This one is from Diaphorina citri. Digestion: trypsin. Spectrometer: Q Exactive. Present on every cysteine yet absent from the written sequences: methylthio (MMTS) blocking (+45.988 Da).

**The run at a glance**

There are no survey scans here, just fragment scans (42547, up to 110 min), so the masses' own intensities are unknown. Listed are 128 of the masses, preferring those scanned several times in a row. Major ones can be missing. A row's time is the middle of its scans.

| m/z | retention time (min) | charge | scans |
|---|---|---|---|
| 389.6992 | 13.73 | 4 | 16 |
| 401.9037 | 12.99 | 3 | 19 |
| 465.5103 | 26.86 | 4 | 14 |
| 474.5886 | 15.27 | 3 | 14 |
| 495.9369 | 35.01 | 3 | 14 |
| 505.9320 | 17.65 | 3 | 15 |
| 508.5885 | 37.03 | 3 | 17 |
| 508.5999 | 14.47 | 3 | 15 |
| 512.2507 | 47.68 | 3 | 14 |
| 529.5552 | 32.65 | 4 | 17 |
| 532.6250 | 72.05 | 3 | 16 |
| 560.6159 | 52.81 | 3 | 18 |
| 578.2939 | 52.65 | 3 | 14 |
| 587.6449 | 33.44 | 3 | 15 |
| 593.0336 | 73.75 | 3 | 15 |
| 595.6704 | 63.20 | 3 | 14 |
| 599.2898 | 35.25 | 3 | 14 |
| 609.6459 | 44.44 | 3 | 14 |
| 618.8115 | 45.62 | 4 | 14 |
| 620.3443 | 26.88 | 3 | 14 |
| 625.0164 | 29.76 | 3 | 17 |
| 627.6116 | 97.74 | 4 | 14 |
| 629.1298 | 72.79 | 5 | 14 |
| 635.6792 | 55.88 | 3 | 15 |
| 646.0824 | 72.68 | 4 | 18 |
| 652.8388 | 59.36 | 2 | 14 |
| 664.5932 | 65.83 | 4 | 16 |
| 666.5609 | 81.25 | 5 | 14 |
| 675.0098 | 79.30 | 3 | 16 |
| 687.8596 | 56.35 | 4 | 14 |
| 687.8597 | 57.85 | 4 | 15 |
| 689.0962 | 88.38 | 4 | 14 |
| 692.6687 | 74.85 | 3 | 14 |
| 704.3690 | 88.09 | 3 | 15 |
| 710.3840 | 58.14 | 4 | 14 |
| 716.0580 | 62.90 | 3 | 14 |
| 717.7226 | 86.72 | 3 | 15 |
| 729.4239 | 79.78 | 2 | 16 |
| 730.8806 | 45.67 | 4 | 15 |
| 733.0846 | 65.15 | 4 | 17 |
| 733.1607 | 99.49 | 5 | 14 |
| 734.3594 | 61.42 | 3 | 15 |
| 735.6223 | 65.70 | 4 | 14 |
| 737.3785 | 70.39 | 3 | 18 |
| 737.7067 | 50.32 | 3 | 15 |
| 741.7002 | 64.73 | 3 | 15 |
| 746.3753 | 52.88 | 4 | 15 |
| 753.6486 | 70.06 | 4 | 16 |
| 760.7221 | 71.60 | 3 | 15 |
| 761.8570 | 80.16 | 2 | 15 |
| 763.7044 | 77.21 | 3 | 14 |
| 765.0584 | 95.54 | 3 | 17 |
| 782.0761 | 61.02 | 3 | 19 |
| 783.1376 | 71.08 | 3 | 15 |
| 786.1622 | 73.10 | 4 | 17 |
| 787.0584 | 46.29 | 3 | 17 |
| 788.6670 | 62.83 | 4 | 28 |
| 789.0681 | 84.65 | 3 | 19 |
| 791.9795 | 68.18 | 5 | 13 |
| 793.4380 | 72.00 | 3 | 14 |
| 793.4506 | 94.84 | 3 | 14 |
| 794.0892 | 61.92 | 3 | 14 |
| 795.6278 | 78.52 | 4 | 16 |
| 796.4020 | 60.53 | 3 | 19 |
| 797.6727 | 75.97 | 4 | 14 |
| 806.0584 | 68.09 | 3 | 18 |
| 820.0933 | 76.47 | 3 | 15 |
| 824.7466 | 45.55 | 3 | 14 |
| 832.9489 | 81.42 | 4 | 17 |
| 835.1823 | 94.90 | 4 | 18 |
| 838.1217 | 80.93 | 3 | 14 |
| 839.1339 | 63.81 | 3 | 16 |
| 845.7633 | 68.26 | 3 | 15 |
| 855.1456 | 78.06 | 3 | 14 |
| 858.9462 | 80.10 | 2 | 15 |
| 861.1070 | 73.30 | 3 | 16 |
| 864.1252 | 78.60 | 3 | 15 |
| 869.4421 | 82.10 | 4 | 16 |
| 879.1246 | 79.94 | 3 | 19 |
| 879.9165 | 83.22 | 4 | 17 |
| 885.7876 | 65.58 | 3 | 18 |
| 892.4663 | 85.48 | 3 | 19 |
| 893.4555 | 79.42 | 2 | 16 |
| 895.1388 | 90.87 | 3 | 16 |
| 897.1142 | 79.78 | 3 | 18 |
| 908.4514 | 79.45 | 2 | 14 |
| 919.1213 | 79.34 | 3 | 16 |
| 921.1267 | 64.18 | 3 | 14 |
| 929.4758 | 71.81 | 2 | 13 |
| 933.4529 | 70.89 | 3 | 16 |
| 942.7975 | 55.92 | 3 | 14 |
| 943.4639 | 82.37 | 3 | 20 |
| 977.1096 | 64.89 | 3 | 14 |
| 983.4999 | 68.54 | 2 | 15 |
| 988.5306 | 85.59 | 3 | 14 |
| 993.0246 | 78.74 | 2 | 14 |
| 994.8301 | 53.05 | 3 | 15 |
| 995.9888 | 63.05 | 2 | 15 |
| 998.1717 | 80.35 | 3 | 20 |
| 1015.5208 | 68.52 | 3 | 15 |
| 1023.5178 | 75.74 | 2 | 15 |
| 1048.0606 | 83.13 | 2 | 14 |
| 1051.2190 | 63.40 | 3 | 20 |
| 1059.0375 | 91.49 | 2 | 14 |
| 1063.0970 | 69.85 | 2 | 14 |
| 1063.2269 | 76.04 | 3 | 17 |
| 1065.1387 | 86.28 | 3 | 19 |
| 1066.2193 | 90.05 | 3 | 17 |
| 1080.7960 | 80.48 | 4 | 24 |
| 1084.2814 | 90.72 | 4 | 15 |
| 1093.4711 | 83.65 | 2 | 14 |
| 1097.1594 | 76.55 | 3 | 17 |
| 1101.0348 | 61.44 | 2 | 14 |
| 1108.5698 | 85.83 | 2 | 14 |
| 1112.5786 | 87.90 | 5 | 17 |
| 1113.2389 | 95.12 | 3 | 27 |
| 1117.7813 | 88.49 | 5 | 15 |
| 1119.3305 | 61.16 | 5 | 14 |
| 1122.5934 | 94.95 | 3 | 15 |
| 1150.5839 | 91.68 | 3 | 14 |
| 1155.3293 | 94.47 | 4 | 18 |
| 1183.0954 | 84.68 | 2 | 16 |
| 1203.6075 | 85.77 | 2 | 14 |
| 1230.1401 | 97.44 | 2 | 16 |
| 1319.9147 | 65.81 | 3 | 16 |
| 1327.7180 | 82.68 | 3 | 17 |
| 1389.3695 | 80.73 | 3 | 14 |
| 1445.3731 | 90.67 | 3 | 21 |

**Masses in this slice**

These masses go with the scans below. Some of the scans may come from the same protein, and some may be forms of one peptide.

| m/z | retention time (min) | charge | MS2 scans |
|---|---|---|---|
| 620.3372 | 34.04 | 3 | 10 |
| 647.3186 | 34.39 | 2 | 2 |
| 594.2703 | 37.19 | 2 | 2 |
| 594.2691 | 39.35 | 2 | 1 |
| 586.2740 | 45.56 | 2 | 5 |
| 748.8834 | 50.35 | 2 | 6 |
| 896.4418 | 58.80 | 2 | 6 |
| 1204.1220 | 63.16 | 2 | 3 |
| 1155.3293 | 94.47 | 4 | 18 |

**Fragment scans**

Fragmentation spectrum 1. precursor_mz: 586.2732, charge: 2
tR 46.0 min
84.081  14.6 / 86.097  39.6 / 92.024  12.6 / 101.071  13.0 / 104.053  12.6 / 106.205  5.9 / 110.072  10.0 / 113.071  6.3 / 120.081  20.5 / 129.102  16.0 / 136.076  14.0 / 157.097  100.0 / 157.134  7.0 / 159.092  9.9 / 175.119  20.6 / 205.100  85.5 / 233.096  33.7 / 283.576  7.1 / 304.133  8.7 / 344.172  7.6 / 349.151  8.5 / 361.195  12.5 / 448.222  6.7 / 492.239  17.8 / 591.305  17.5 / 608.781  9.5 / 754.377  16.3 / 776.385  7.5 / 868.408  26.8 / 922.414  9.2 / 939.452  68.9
Peak identities: 175.119 y1 +R, 361.195 y2 +W, 492.239 y3 +M, 591.305 y4 +V, 754.377 y5 +Y, 868.408 y6 +N, 939.452 y7 +A, 233.096 b2 +TM, 304.133 b3 +A, 344.172 y2-NH3, 205.100 a2, 349.151 int(ANY), 448.222 int(ANYV), 104.053 M immonium, 136.076 Y immonium, 159.092 W immonium
First choice: TMANYVMWR - confident, 99%
Protein: Neprilysin-2-like (LOC103516775, A0A1S3DE08)

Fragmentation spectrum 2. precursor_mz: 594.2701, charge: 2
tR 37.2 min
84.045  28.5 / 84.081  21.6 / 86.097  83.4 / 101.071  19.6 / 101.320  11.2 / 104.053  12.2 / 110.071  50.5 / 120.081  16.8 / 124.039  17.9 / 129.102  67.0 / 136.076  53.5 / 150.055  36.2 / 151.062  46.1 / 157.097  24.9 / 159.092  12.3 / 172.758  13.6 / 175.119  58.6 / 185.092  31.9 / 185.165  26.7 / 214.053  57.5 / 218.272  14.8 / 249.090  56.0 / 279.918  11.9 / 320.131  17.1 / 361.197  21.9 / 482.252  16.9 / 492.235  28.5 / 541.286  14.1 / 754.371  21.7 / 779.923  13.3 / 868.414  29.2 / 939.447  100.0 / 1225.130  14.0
Relative to scan 1, the neutral mass is about 15.99 Da heavier. Recurring here: that scan's y1, y2, y3, y5, y6 and y7. Moved by the same mass: scan 1's b2 to 249.090, b3 to 320.131.
Peak identities: 175.119 y1 +R, 361.197 y2 +W, 492.235 y3 +M, 754.371 y5 +YV, 868.414 y6 +N, 939.447 y7 +A, 249.090 b2 +TM[Oxidation], 320.131 b3 +A, 185.092 b2-CH4SO, 104.053 M immonium, 136.076 Y immonium, 159.092 W immonium
First choice: TM[Oxidation]ANYVMWR - confident, 99%
Protein: Neprilysin-2-like (LOC103516775, A0A1S3DE08)

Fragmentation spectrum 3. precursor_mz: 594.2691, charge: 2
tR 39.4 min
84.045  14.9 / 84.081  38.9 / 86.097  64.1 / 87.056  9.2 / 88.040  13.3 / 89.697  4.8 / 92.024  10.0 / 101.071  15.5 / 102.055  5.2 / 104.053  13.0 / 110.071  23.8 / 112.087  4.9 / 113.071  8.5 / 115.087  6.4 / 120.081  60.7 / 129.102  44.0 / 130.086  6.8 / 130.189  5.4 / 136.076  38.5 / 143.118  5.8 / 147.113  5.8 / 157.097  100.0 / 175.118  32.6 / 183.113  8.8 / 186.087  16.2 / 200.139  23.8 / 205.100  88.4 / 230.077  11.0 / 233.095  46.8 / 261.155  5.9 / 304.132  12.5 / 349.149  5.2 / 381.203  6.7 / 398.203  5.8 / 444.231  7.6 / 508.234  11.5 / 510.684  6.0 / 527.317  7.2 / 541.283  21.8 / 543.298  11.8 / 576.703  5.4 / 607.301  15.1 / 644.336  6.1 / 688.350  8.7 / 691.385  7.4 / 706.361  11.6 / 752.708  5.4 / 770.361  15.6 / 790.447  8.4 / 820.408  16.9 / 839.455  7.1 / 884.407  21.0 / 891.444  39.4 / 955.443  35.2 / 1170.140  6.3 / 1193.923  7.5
Compared with scan 1, this peptide measures about 15.99 Da heavier. Recurring here: that scan's b2, b3 and y1. Shifted by that mass: that scan's y3 to 508.234, y4 to 607.301, y5 to 770.361, y6 to 884.407, y7 to 955.443.
Peak identities: 175.118 y1 +R, 508.234 y3 +M[Oxidation]W, 607.301 y4 +V, 770.361 y5 +Y, 884.407 y6 +N, 955.443 y7 +A, 233.095 b2 +TM, 304.132 b3 +A, 444.231 y3-CH4SO, 706.361 y5-CH4SO, 820.408 y6-CH4SO, 891.444 y7-CH4SO, 205.100 a2, 349.149 int(ANY), 87.056 N immonium, 104.053 M immonium, 112.087 R-NH3 immonium, 136.076 Y immonium
First choice: TMANYVM[Oxidation]WR - confident, 98%
Protein: Neprilysin-2-like (LOC103516775, A0A1S3DE08)

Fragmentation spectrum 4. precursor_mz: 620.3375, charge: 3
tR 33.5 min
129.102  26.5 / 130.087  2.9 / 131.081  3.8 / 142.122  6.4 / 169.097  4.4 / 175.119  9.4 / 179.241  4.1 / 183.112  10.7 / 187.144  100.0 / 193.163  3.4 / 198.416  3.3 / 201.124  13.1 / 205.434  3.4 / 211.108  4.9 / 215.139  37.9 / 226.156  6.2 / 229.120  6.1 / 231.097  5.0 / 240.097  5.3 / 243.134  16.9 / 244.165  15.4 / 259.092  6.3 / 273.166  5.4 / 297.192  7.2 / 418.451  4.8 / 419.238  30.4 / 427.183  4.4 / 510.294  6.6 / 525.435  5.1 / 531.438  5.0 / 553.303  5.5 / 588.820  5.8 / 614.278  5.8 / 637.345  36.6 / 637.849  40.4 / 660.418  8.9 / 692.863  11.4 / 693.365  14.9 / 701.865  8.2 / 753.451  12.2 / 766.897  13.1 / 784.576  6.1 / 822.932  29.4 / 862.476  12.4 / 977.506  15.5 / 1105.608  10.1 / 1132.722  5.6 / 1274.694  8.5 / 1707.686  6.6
Peak identities: 175.119 y1 +R, 419.238 y3 +PF, 660.418 y5 +IK, 862.476 y7 +SD, 977.506 y8 +D, 1105.608 y9 +K, 553.303 y9(2+), 588.820 y10(2+) +A, 637.345 y11(2+) +P, 701.865 y12(2+) +E, 822.932 y14(2+) +IE, 215.139 b2 +TI, 692.863 y12-H2O(2+), 187.144 a2, 169.097 int(PA), 201.124 int(DI-CO), 226.156 int(KP), 229.120 int(DI), 231.097 int(EE-CO), 243.134 int(IE), 259.092 int(EE), 297.192 int(PAK), 427.183 int(EEPA), 614.278 int(PAKDSD), 637.849 y11(2+) M+1, 693.365 y12-H2O(2+) M+1
First choice: TIIEEPAKDSDIKPFR - confident, 99%
Protein: Neprilysin-2-like (LOC103516775, A0A1S3DE08)

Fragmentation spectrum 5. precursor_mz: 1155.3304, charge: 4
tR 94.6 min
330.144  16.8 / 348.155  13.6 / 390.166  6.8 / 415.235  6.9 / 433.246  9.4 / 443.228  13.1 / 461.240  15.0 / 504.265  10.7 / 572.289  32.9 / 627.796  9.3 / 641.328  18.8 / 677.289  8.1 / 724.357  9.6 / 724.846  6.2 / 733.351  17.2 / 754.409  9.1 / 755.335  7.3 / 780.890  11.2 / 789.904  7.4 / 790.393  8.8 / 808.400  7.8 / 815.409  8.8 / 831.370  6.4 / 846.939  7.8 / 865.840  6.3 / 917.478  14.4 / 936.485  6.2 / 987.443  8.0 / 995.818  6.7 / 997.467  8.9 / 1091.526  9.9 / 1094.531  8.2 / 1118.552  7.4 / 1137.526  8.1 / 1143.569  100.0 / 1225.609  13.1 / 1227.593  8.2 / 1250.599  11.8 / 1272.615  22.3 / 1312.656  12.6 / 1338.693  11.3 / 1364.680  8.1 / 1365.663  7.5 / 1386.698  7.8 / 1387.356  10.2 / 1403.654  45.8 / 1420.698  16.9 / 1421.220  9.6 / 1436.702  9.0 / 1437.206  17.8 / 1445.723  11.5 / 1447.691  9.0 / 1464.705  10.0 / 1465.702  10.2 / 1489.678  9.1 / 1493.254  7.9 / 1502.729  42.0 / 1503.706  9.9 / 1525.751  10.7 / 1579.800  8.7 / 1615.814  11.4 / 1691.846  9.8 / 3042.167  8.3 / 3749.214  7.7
Peak identities: 504.265 y4, 641.328 y5 +H, 754.409 y6 +I, 917.478 y7 +Y, 1143.569 y9 +PE, 572.289 y9(2+), 1272.615 y10 +E, 1403.654 y11 +M, 1502.729 y12 +V, 1615.814 y13 +I, 808.400 y13(2+), 1420.698 y24(2+), 1386.698 y35(3+), 348.155 b3 +YPS, 461.240 b4 +I, 1137.526 b9, 1250.599 b10 +I, 1465.702 b12 +NT, 1691.846 b14 +IL, 1445.723 b25(2+), 627.796 y10-H2O(2+), 330.144 b3-H2O, 443.228 b4-H2O, 1447.691 b12-H2O, 1436.702 b25-H2O(2+), 1437.206 b25-NH3(2+), 1493.254 b26-H2O(2+), 433.246 a4, 390.166 int(PEY), 677.289 int(PWTEY), 755.335 int(PEYIHD)
First choice: YPSIPWTEYINTILSPNAQLKDDETIIVMEPEYIHDLEK - probable, 90%
Protein: Neprilysin-2-like (LOC103516775, A0A1S3DE08)

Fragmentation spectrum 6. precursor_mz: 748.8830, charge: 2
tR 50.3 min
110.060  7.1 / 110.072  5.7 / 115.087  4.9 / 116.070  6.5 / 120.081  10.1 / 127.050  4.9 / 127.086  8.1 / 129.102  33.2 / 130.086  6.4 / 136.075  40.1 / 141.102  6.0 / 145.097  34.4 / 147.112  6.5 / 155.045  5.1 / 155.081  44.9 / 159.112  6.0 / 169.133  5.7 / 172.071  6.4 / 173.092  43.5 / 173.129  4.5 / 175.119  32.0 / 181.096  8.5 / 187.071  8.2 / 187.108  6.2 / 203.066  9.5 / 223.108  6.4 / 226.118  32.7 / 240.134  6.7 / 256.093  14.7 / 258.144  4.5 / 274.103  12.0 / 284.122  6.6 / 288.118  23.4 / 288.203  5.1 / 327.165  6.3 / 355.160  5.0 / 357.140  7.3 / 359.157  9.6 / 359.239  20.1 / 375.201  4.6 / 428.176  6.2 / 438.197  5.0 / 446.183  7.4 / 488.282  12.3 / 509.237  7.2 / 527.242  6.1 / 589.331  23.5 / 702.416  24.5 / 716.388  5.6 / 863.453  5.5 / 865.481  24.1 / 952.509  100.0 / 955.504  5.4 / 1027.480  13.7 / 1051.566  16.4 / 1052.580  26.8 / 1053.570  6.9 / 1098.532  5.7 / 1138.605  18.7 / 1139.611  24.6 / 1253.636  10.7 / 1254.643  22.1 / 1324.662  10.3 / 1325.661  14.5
Peak identities: 175.119 y1 +R, 288.203 y2 +I, 359.239 y3 +A, 488.282 y4 +E, 589.331 y5 +T, 702.416 y6 +L, 865.481 y7 +Y, 952.509 y8 +S, 1051.566 y9 +V, 1138.605 y10 +S, 1253.636 y11 +D, 1324.662 y12 +A, 173.092 b2 +AT, 359.157 b4 +AD, 446.183 b5 +S, 155.081 b2-H2O, 226.118 b3-H2O, 428.176 b5-H2O, 527.242 b6-H2O, 145.097 a2, 159.112 int(SV-CO), 187.071 int(AD), 187.108 int(SV), 203.066 int(DS), 256.093 int(ADS-H2O), 274.103 int(ADS), 288.118 int(TAD), 136.075 Y immonium, 1139.611 y10 M+1, 1325.661 y12 M+1
First choice: ATADSVSYLTEAIR - confident, 99%
Protein: Neprilysin-2-like (LOC103516775, A0A1S3DE08)

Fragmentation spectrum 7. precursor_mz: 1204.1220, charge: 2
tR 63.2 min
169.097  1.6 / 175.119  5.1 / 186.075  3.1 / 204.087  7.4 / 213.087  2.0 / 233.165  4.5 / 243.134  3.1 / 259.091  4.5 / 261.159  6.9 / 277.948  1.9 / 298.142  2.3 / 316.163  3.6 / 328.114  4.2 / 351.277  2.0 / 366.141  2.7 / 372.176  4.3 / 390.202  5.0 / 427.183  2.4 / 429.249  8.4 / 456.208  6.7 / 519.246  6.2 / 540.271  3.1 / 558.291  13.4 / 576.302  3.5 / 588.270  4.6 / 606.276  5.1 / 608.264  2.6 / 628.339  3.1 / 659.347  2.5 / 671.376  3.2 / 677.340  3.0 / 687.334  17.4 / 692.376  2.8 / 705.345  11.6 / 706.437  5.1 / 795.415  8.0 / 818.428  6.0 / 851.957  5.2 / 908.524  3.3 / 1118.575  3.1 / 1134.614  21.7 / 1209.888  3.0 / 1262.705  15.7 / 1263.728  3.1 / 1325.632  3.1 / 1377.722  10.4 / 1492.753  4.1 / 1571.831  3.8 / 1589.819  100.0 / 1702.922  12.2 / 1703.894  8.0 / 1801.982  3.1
Peak identities: 175.119 y1 +R, 908.524 y8, 1134.614 y10 +PE, 1262.705 y11 +K, 1377.722 y12 +D, 1492.753 y13 +D, 1589.819 y14 +P, 795.415 y14(2+), 1702.922 y15 +I, 851.957 y15(2+), 1801.982 y16 +V, 261.159 b2 +FL, 390.202 b3 +E, 519.246 b4 +E, 606.276 b5 +S, 705.345 b6 +V, 818.428 b7 +I, 588.270 b5-H2O, 687.334 b6-H2O, 677.340 b12-NH3(2+), 233.165 a2, 213.087 int(PD), 243.134 int(LE), 259.091 int(EE), 328.114 int(PDD), 372.176 int(LEE), 456.208 int(PDDK)
First choice: FLEESVIPDDKPELSSFSVIR - confident, 99%
Protein: Neprilysin-2-like (LOC103516775, A0A1S3DE08)

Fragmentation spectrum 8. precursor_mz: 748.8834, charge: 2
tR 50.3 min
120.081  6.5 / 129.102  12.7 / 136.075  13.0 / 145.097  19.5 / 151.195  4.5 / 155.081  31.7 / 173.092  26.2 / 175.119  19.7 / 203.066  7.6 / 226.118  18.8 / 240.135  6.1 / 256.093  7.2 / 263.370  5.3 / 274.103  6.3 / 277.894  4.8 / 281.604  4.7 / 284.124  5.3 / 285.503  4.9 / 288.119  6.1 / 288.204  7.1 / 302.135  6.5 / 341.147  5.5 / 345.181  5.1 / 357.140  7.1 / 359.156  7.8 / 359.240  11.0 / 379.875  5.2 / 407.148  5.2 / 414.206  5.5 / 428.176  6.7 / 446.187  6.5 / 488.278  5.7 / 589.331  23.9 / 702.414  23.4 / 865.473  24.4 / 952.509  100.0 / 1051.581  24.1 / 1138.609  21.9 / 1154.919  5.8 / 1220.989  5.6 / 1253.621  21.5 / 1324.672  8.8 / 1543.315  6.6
The same precursor as scan 6 and at about the same time. Shared peaks include that scan's y4, y5, y6, y7, y8, y9, y10 and y12.
Peak identities: 175.119 y1 +R, 288.204 y2 +I, 359.240 y3 +A, 488.278 y4 +E, 589.331 y5 +T, 702.414 y6 +L, 865.473 y7 +Y, 952.509 y8 +S, 1051.581 y9 +V, 1138.609 y10 +S, 1324.672 y12 +AD, 173.092 b2 +AT, 359.156 b4 +AD, 446.187 b5 +S, 155.081 b2-H2O, 226.118 b3-H2O, 341.147 b4-H2O, 428.176 b5-H2O, 145.097 a2, 203.066 int(DS), 256.093 int(ADS-H2O), 274.103 int(ADS), 284.124 int(DSV-H2O), 288.119 int(TAD), 302.135 int(DSV), 136.075 Y immonium
First choice: ATADSVSYLTEAIR - confident, 99%
Protein: Neprilysin-2-like (LOC103516775, A0A1S3DE08)

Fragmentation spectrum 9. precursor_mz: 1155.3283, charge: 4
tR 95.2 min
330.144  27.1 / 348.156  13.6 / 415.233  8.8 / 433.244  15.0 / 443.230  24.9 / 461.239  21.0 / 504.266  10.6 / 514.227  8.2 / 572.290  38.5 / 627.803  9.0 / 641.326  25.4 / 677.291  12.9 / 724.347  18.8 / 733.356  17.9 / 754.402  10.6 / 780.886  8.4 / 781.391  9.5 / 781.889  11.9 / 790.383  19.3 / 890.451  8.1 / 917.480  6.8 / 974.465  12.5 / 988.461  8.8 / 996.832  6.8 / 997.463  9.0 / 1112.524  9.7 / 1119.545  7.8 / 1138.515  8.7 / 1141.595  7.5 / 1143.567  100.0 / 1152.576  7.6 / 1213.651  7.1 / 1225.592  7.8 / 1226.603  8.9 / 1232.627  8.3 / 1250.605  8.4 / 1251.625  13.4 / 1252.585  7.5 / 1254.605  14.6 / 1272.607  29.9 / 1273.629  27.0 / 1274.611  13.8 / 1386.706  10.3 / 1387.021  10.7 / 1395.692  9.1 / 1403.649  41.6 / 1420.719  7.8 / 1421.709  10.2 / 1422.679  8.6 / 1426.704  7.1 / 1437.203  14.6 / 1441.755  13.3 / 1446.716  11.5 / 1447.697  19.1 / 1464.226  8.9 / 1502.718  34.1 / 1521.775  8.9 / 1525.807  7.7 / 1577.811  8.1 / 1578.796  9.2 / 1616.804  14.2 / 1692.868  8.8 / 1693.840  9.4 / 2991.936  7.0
Same precursor as scan 5. Shared peaks include scan 5's y7, y9, y9(2+), y10, y11, y12, y24(2+) and y35(3+).
Peak identities: 504.266 y4, 641.326 y5 +H, 754.402 y6 +I, 917.480 y7 +Y, 1143.567 y9 +PE, 572.290 y9(2+), 1272.607 y10 +E, 1403.649 y11 +M, 1502.718 y12 +V, 1420.719 y24(2+), 1464.226 y25(2+) +S, 1386.706 y35(3+), 348.156 b3 +YPS, 461.239 b4 +I, 974.465 b8, 1250.605 b10 +YI, 1578.796 b13 +NTI, 1254.605 y10-H2O, 627.803 y10-H2O(2+), 330.144 b3-H2O, 443.230 b4-H2O, 1447.697 b12-H2O, 1437.203 b25-NH3(2+), 433.244 a4, 514.227 int(PWTE), 677.291 int(PWTEY), 790.383 int(PWTEYI)
First choice: YPSIPWTEYINTILSPNAQLKDDETIIVMEPEYIHDLEK - probable, 90%
Protein: Neprilysin-2-like (LOC103516775, A0A1S3DE08)

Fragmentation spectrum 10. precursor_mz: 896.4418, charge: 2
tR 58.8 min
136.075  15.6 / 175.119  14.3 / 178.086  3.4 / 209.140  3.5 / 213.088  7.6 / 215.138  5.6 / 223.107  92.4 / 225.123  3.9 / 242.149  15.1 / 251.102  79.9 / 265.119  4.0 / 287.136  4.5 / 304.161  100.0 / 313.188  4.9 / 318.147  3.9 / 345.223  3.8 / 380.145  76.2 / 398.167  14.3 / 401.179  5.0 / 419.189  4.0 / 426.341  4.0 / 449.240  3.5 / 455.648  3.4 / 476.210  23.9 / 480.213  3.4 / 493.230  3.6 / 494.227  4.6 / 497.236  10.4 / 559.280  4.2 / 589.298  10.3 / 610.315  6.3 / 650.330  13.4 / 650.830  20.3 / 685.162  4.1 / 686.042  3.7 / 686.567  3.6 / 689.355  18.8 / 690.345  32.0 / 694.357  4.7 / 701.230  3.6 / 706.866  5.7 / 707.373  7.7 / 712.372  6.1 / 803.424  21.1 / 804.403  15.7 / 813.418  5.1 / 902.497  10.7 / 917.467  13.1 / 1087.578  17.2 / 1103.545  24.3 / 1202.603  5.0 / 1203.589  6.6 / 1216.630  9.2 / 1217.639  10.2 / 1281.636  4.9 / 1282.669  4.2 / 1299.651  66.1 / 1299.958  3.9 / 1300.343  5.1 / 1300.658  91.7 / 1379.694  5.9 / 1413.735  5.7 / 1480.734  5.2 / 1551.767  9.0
Peak identities: no assignments
First choice: unidentified

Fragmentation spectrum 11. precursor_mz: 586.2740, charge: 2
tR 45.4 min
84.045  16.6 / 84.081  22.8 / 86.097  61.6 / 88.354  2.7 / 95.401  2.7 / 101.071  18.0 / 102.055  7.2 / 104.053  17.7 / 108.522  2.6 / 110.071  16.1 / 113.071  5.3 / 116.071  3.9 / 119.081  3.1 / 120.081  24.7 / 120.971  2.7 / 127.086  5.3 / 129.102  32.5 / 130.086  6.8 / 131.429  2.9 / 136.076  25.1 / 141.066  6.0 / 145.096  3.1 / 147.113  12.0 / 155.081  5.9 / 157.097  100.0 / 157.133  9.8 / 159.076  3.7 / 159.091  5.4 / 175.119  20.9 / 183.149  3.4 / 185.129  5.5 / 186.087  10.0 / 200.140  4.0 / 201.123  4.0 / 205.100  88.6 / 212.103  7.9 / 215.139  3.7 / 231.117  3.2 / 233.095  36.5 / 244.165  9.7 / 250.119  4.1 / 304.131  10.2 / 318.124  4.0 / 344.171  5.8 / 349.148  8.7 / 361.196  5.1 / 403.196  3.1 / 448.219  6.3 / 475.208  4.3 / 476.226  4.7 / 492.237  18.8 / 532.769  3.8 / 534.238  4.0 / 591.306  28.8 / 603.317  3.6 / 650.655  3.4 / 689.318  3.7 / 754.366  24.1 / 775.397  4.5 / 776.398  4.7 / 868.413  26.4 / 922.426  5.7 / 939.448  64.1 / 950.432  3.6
The same precursor as scan 1. Shared peaks include scan 1's b3, y1, y2, y3, y4, y5, y6 and y7.
Peak identities: 175.119 y1 +R, 361.196 y2 +W, 492.237 y3 +M, 591.306 y4 +V, 754.366 y5 +Y, 868.413 y6 +N, 939.448 y7 +A, 233.095 b2 +TM, 304.131 b3 +A, 344.171 y2-NH3, 475.208 y3-NH3, 922.426 y7-NH3, 205.100 a2, 186.087 int(AN), 231.117 int(VM), 318.124 int(MW), 349.148 int(ANY), 448.219 int(ANYV), 104.053 M immonium, 136.076 Y immonium, 159.091 W immonium
First choice: TMANYVMWR - confident, 99%
Protein: Neprilysin-2-like (LOC103516775, A0A1S3DE08)

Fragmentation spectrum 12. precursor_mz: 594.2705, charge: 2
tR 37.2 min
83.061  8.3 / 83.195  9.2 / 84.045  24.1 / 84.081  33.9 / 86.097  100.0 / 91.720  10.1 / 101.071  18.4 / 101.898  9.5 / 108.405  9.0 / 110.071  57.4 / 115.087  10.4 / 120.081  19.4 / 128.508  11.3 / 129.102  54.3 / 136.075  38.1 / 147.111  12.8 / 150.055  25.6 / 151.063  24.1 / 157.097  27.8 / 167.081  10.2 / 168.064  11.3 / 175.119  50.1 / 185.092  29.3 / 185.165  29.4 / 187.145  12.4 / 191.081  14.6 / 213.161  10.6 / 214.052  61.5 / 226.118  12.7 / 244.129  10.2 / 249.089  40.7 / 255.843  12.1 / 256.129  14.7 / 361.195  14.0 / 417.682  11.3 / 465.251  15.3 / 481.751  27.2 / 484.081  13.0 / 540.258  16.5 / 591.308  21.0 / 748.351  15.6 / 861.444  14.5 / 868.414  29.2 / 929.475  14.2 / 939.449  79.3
The same precursor as scan 2 and at about the same time. Recurring here: that scan's b2, y1, y2, y6 and y7.
Peak identities: 175.119 y1 +R, 361.195 y2 +W, 591.308 y4 +VM, 868.414 y6 +NY, 939.449 y7 +A, 249.089 b2 +TM[Oxidation], 185.092 b2-CH4SO, 256.129 b3-CH4SO, 136.075 Y immonium
First choice: TM[Oxidation]ANYVMWR - confident, 99%
Protein: Neprilysin-2-like (LOC103516775, A0A1S3DE08)

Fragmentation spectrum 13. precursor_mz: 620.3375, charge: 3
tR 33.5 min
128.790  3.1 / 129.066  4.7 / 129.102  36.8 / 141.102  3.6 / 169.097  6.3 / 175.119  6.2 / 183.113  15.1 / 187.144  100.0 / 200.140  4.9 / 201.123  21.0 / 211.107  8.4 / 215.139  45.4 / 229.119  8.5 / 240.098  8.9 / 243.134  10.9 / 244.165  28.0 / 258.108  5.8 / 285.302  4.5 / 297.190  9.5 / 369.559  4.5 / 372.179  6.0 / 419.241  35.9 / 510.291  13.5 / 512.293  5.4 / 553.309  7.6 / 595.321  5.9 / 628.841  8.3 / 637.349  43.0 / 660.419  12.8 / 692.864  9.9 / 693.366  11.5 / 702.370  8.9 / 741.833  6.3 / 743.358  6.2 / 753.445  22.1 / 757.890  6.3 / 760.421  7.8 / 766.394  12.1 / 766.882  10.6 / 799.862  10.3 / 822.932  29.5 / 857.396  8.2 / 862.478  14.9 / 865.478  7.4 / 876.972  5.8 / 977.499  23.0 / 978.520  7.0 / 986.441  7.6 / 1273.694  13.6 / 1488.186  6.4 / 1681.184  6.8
Same precursor as scan 4 and at about the same time. Recurring here: scan 4's y1, y3, y5, y7, y8, y9(2+), y11(2+) and y14(2+).
Peak identities: 175.119 y1 +R, 419.241 y3 +PF, 660.419 y5 +IK, 862.478 y7 +SD, 977.499 y8 +D, 553.309 y9(2+) +K, 1273.694 y11 +PA, 637.349 y11(2+), 766.394 y13(2+) +EE, 822.932 y14(2+) +I, 215.139 b2 +TI, 628.841 y11-NH3(2+), 692.864 y12-H2O(2+), 187.144 a2, 141.102 int(PA-CO), 169.097 int(PA), 200.140 int(AK), 201.123 int(DI-CO), 229.119 int(DI), 243.134 int(IE), 297.190 int(PAK), 372.179 int(IEE), 693.366 y12-H2O(2+) M+1
First choice: TIIEEPAKDSDIKPFR - confident, 99%
Protein: Neprilysin-2-like (LOC103516775, A0A1S3DE08)

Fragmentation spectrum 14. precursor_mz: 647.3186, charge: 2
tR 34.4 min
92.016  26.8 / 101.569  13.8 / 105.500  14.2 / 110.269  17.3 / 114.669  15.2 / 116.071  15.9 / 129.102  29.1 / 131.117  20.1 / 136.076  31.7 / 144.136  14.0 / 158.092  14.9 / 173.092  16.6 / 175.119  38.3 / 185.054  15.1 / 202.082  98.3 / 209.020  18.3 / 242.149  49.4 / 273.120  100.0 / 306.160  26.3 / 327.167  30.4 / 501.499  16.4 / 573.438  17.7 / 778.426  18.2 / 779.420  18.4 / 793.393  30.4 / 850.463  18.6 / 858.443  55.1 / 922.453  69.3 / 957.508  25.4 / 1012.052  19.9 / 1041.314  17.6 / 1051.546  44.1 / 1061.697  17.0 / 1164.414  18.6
Peak identities: 175.119 y1 +R, 306.160 y2 +M, 922.453 y7, 202.082 b2 +SN, 273.120 b3 +A, 158.092 y1-NH3, 185.054 b2-NH3
First choice: SNAVEM[Oxidation]VQLMR - probable, 95%
Protein: Neprilysin-2-like (LOC103516775, A0A1S3DE08)

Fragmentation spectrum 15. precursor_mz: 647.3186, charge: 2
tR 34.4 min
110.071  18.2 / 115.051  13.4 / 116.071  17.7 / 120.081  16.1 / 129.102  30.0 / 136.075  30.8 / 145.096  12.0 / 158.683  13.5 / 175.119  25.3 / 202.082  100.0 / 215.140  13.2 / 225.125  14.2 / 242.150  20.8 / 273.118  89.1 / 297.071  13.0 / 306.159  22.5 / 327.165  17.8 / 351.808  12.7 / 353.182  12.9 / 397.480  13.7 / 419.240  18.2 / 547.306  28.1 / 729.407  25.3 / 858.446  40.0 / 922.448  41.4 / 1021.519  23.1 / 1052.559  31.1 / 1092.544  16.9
Same precursor as scan 14 and at about the same time. The peaks in common include that scan's b2, b3, y1, y2 and y7.
Peak identities: 175.119 y1 +R, 306.159 y2 +M, 419.240 y3 +L, 547.306 y4 +Q, 922.448 y7 +EM[Oxidation]V, 1021.519 y8 +V, 1092.544 y9 +A, 202.082 b2 +SN, 273.118 b3 +A, 729.407 y6-CH4SO, 858.446 y7-CH4SO, 242.150 int(QL)
First choice: SNAVEM[Oxidation]VQLMR - confident, 99%
Protein: Neprilysin-2-like (LOC103516775, A0A1S3DE08)

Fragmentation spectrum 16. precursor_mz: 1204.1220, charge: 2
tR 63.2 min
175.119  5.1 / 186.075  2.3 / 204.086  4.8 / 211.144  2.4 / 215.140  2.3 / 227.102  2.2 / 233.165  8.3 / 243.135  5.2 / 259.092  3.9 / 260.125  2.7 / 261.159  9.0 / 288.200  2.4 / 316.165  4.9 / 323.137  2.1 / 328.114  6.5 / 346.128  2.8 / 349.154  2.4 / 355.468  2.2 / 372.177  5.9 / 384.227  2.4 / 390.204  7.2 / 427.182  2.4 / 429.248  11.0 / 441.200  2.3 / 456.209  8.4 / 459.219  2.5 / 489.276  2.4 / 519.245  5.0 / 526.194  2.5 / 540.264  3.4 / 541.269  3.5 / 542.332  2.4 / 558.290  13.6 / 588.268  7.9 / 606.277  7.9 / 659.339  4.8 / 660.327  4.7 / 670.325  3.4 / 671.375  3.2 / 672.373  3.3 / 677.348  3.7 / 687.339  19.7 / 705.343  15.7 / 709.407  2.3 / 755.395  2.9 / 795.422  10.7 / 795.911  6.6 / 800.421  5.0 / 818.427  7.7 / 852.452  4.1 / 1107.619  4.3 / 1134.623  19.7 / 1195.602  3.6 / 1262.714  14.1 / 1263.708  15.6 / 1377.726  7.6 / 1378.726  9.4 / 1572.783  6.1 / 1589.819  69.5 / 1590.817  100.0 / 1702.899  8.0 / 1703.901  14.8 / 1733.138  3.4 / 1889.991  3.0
The same precursor as scan 7 and at about the same time. The peaks in common include that scan's b6, b7, y1, y10, y11, y12, y14 and y15.
Peak identities: 175.119 y1 +R, 288.200 y2 +I, 795.422 y7, 1134.623 y10 +PEL, 1262.714 y11 +K, 1377.726 y12 +D, 1589.819 y14 +PD, 1702.899 y15 +I, 261.159 b2 +FL, 390.204 b3 +E, 519.245 b4 +E, 606.277 b5 +S, 705.343 b6 +V, 818.427 b7 +I, 1572.783 y14-NH3, 588.268 b5-H2O, 687.339 b6-H2O, 800.421 b7-H2O, 233.165 a2, 677.348 a6, 1195.602 precursor-NH3(2+), 211.144 int(IP), 215.140 int(LE-CO), 227.102 int(PE), 243.135 int(LE), 259.092 int(EE), 328.114 int(PDD), 372.177 int(LEE), 441.200 int(IPDD), 456.209 int(PDDK), 1263.708 y11 M+1, 1378.726 y12 M+1, 1590.817 y14 M+1, 1703.901 y15 M+1
First choice: FLEESVIPDDKPELSSFSVIR - confident, 99%
Protein: Neprilysin-2-like (LOC103516775, A0A1S3DE08)

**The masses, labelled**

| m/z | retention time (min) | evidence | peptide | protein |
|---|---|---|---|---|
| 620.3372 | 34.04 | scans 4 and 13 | TIIEEPAKDSDIKPFR | Neprilysin-2-like (A0A1S3DE08) |
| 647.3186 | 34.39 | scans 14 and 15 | SNAVEM[Oxidation]VQLMR | Neprilysin-2-like (A0A1S3DE08) |
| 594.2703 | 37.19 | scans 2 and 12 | TM[Oxidation]ANYVMWR | Neprilysin-2-like (A0A1S3DE08) |
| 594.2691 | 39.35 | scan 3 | TMANYVM[Oxidation]WR | Neprilysin-2-like (A0A1S3DE08) |
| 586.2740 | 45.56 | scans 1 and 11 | TMANYVMWR | Neprilysin-2-like (A0A1S3DE08) |
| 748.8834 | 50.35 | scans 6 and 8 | ATADSVSYLTEAIR | Neprilysin-2-like (A0A1S3DE08) |
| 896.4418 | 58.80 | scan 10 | unassigned | - |
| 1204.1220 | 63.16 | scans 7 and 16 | FLEESVIPDDKPELSSFSVIR | Neprilysin-2-like (A0A1S3DE08) |
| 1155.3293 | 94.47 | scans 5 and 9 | YPSIPWTEYINTILSPNAQLKDDETIIVMEPEYIHDLEK | Neprilysin-2-like (A0A1S3DE08) |

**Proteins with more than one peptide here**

- Scans 1, 2, 3, 4, 5, 6, 7, 8, 9, 11, 12, 13, 14, 15 and 16: 6 peptides of Neprilysin-2-like (LOC103516775, A0A1S3DE08). These scans cover residues 143-163, 172-187, 281-319, 328-350 and 400-410 of its 657 residues.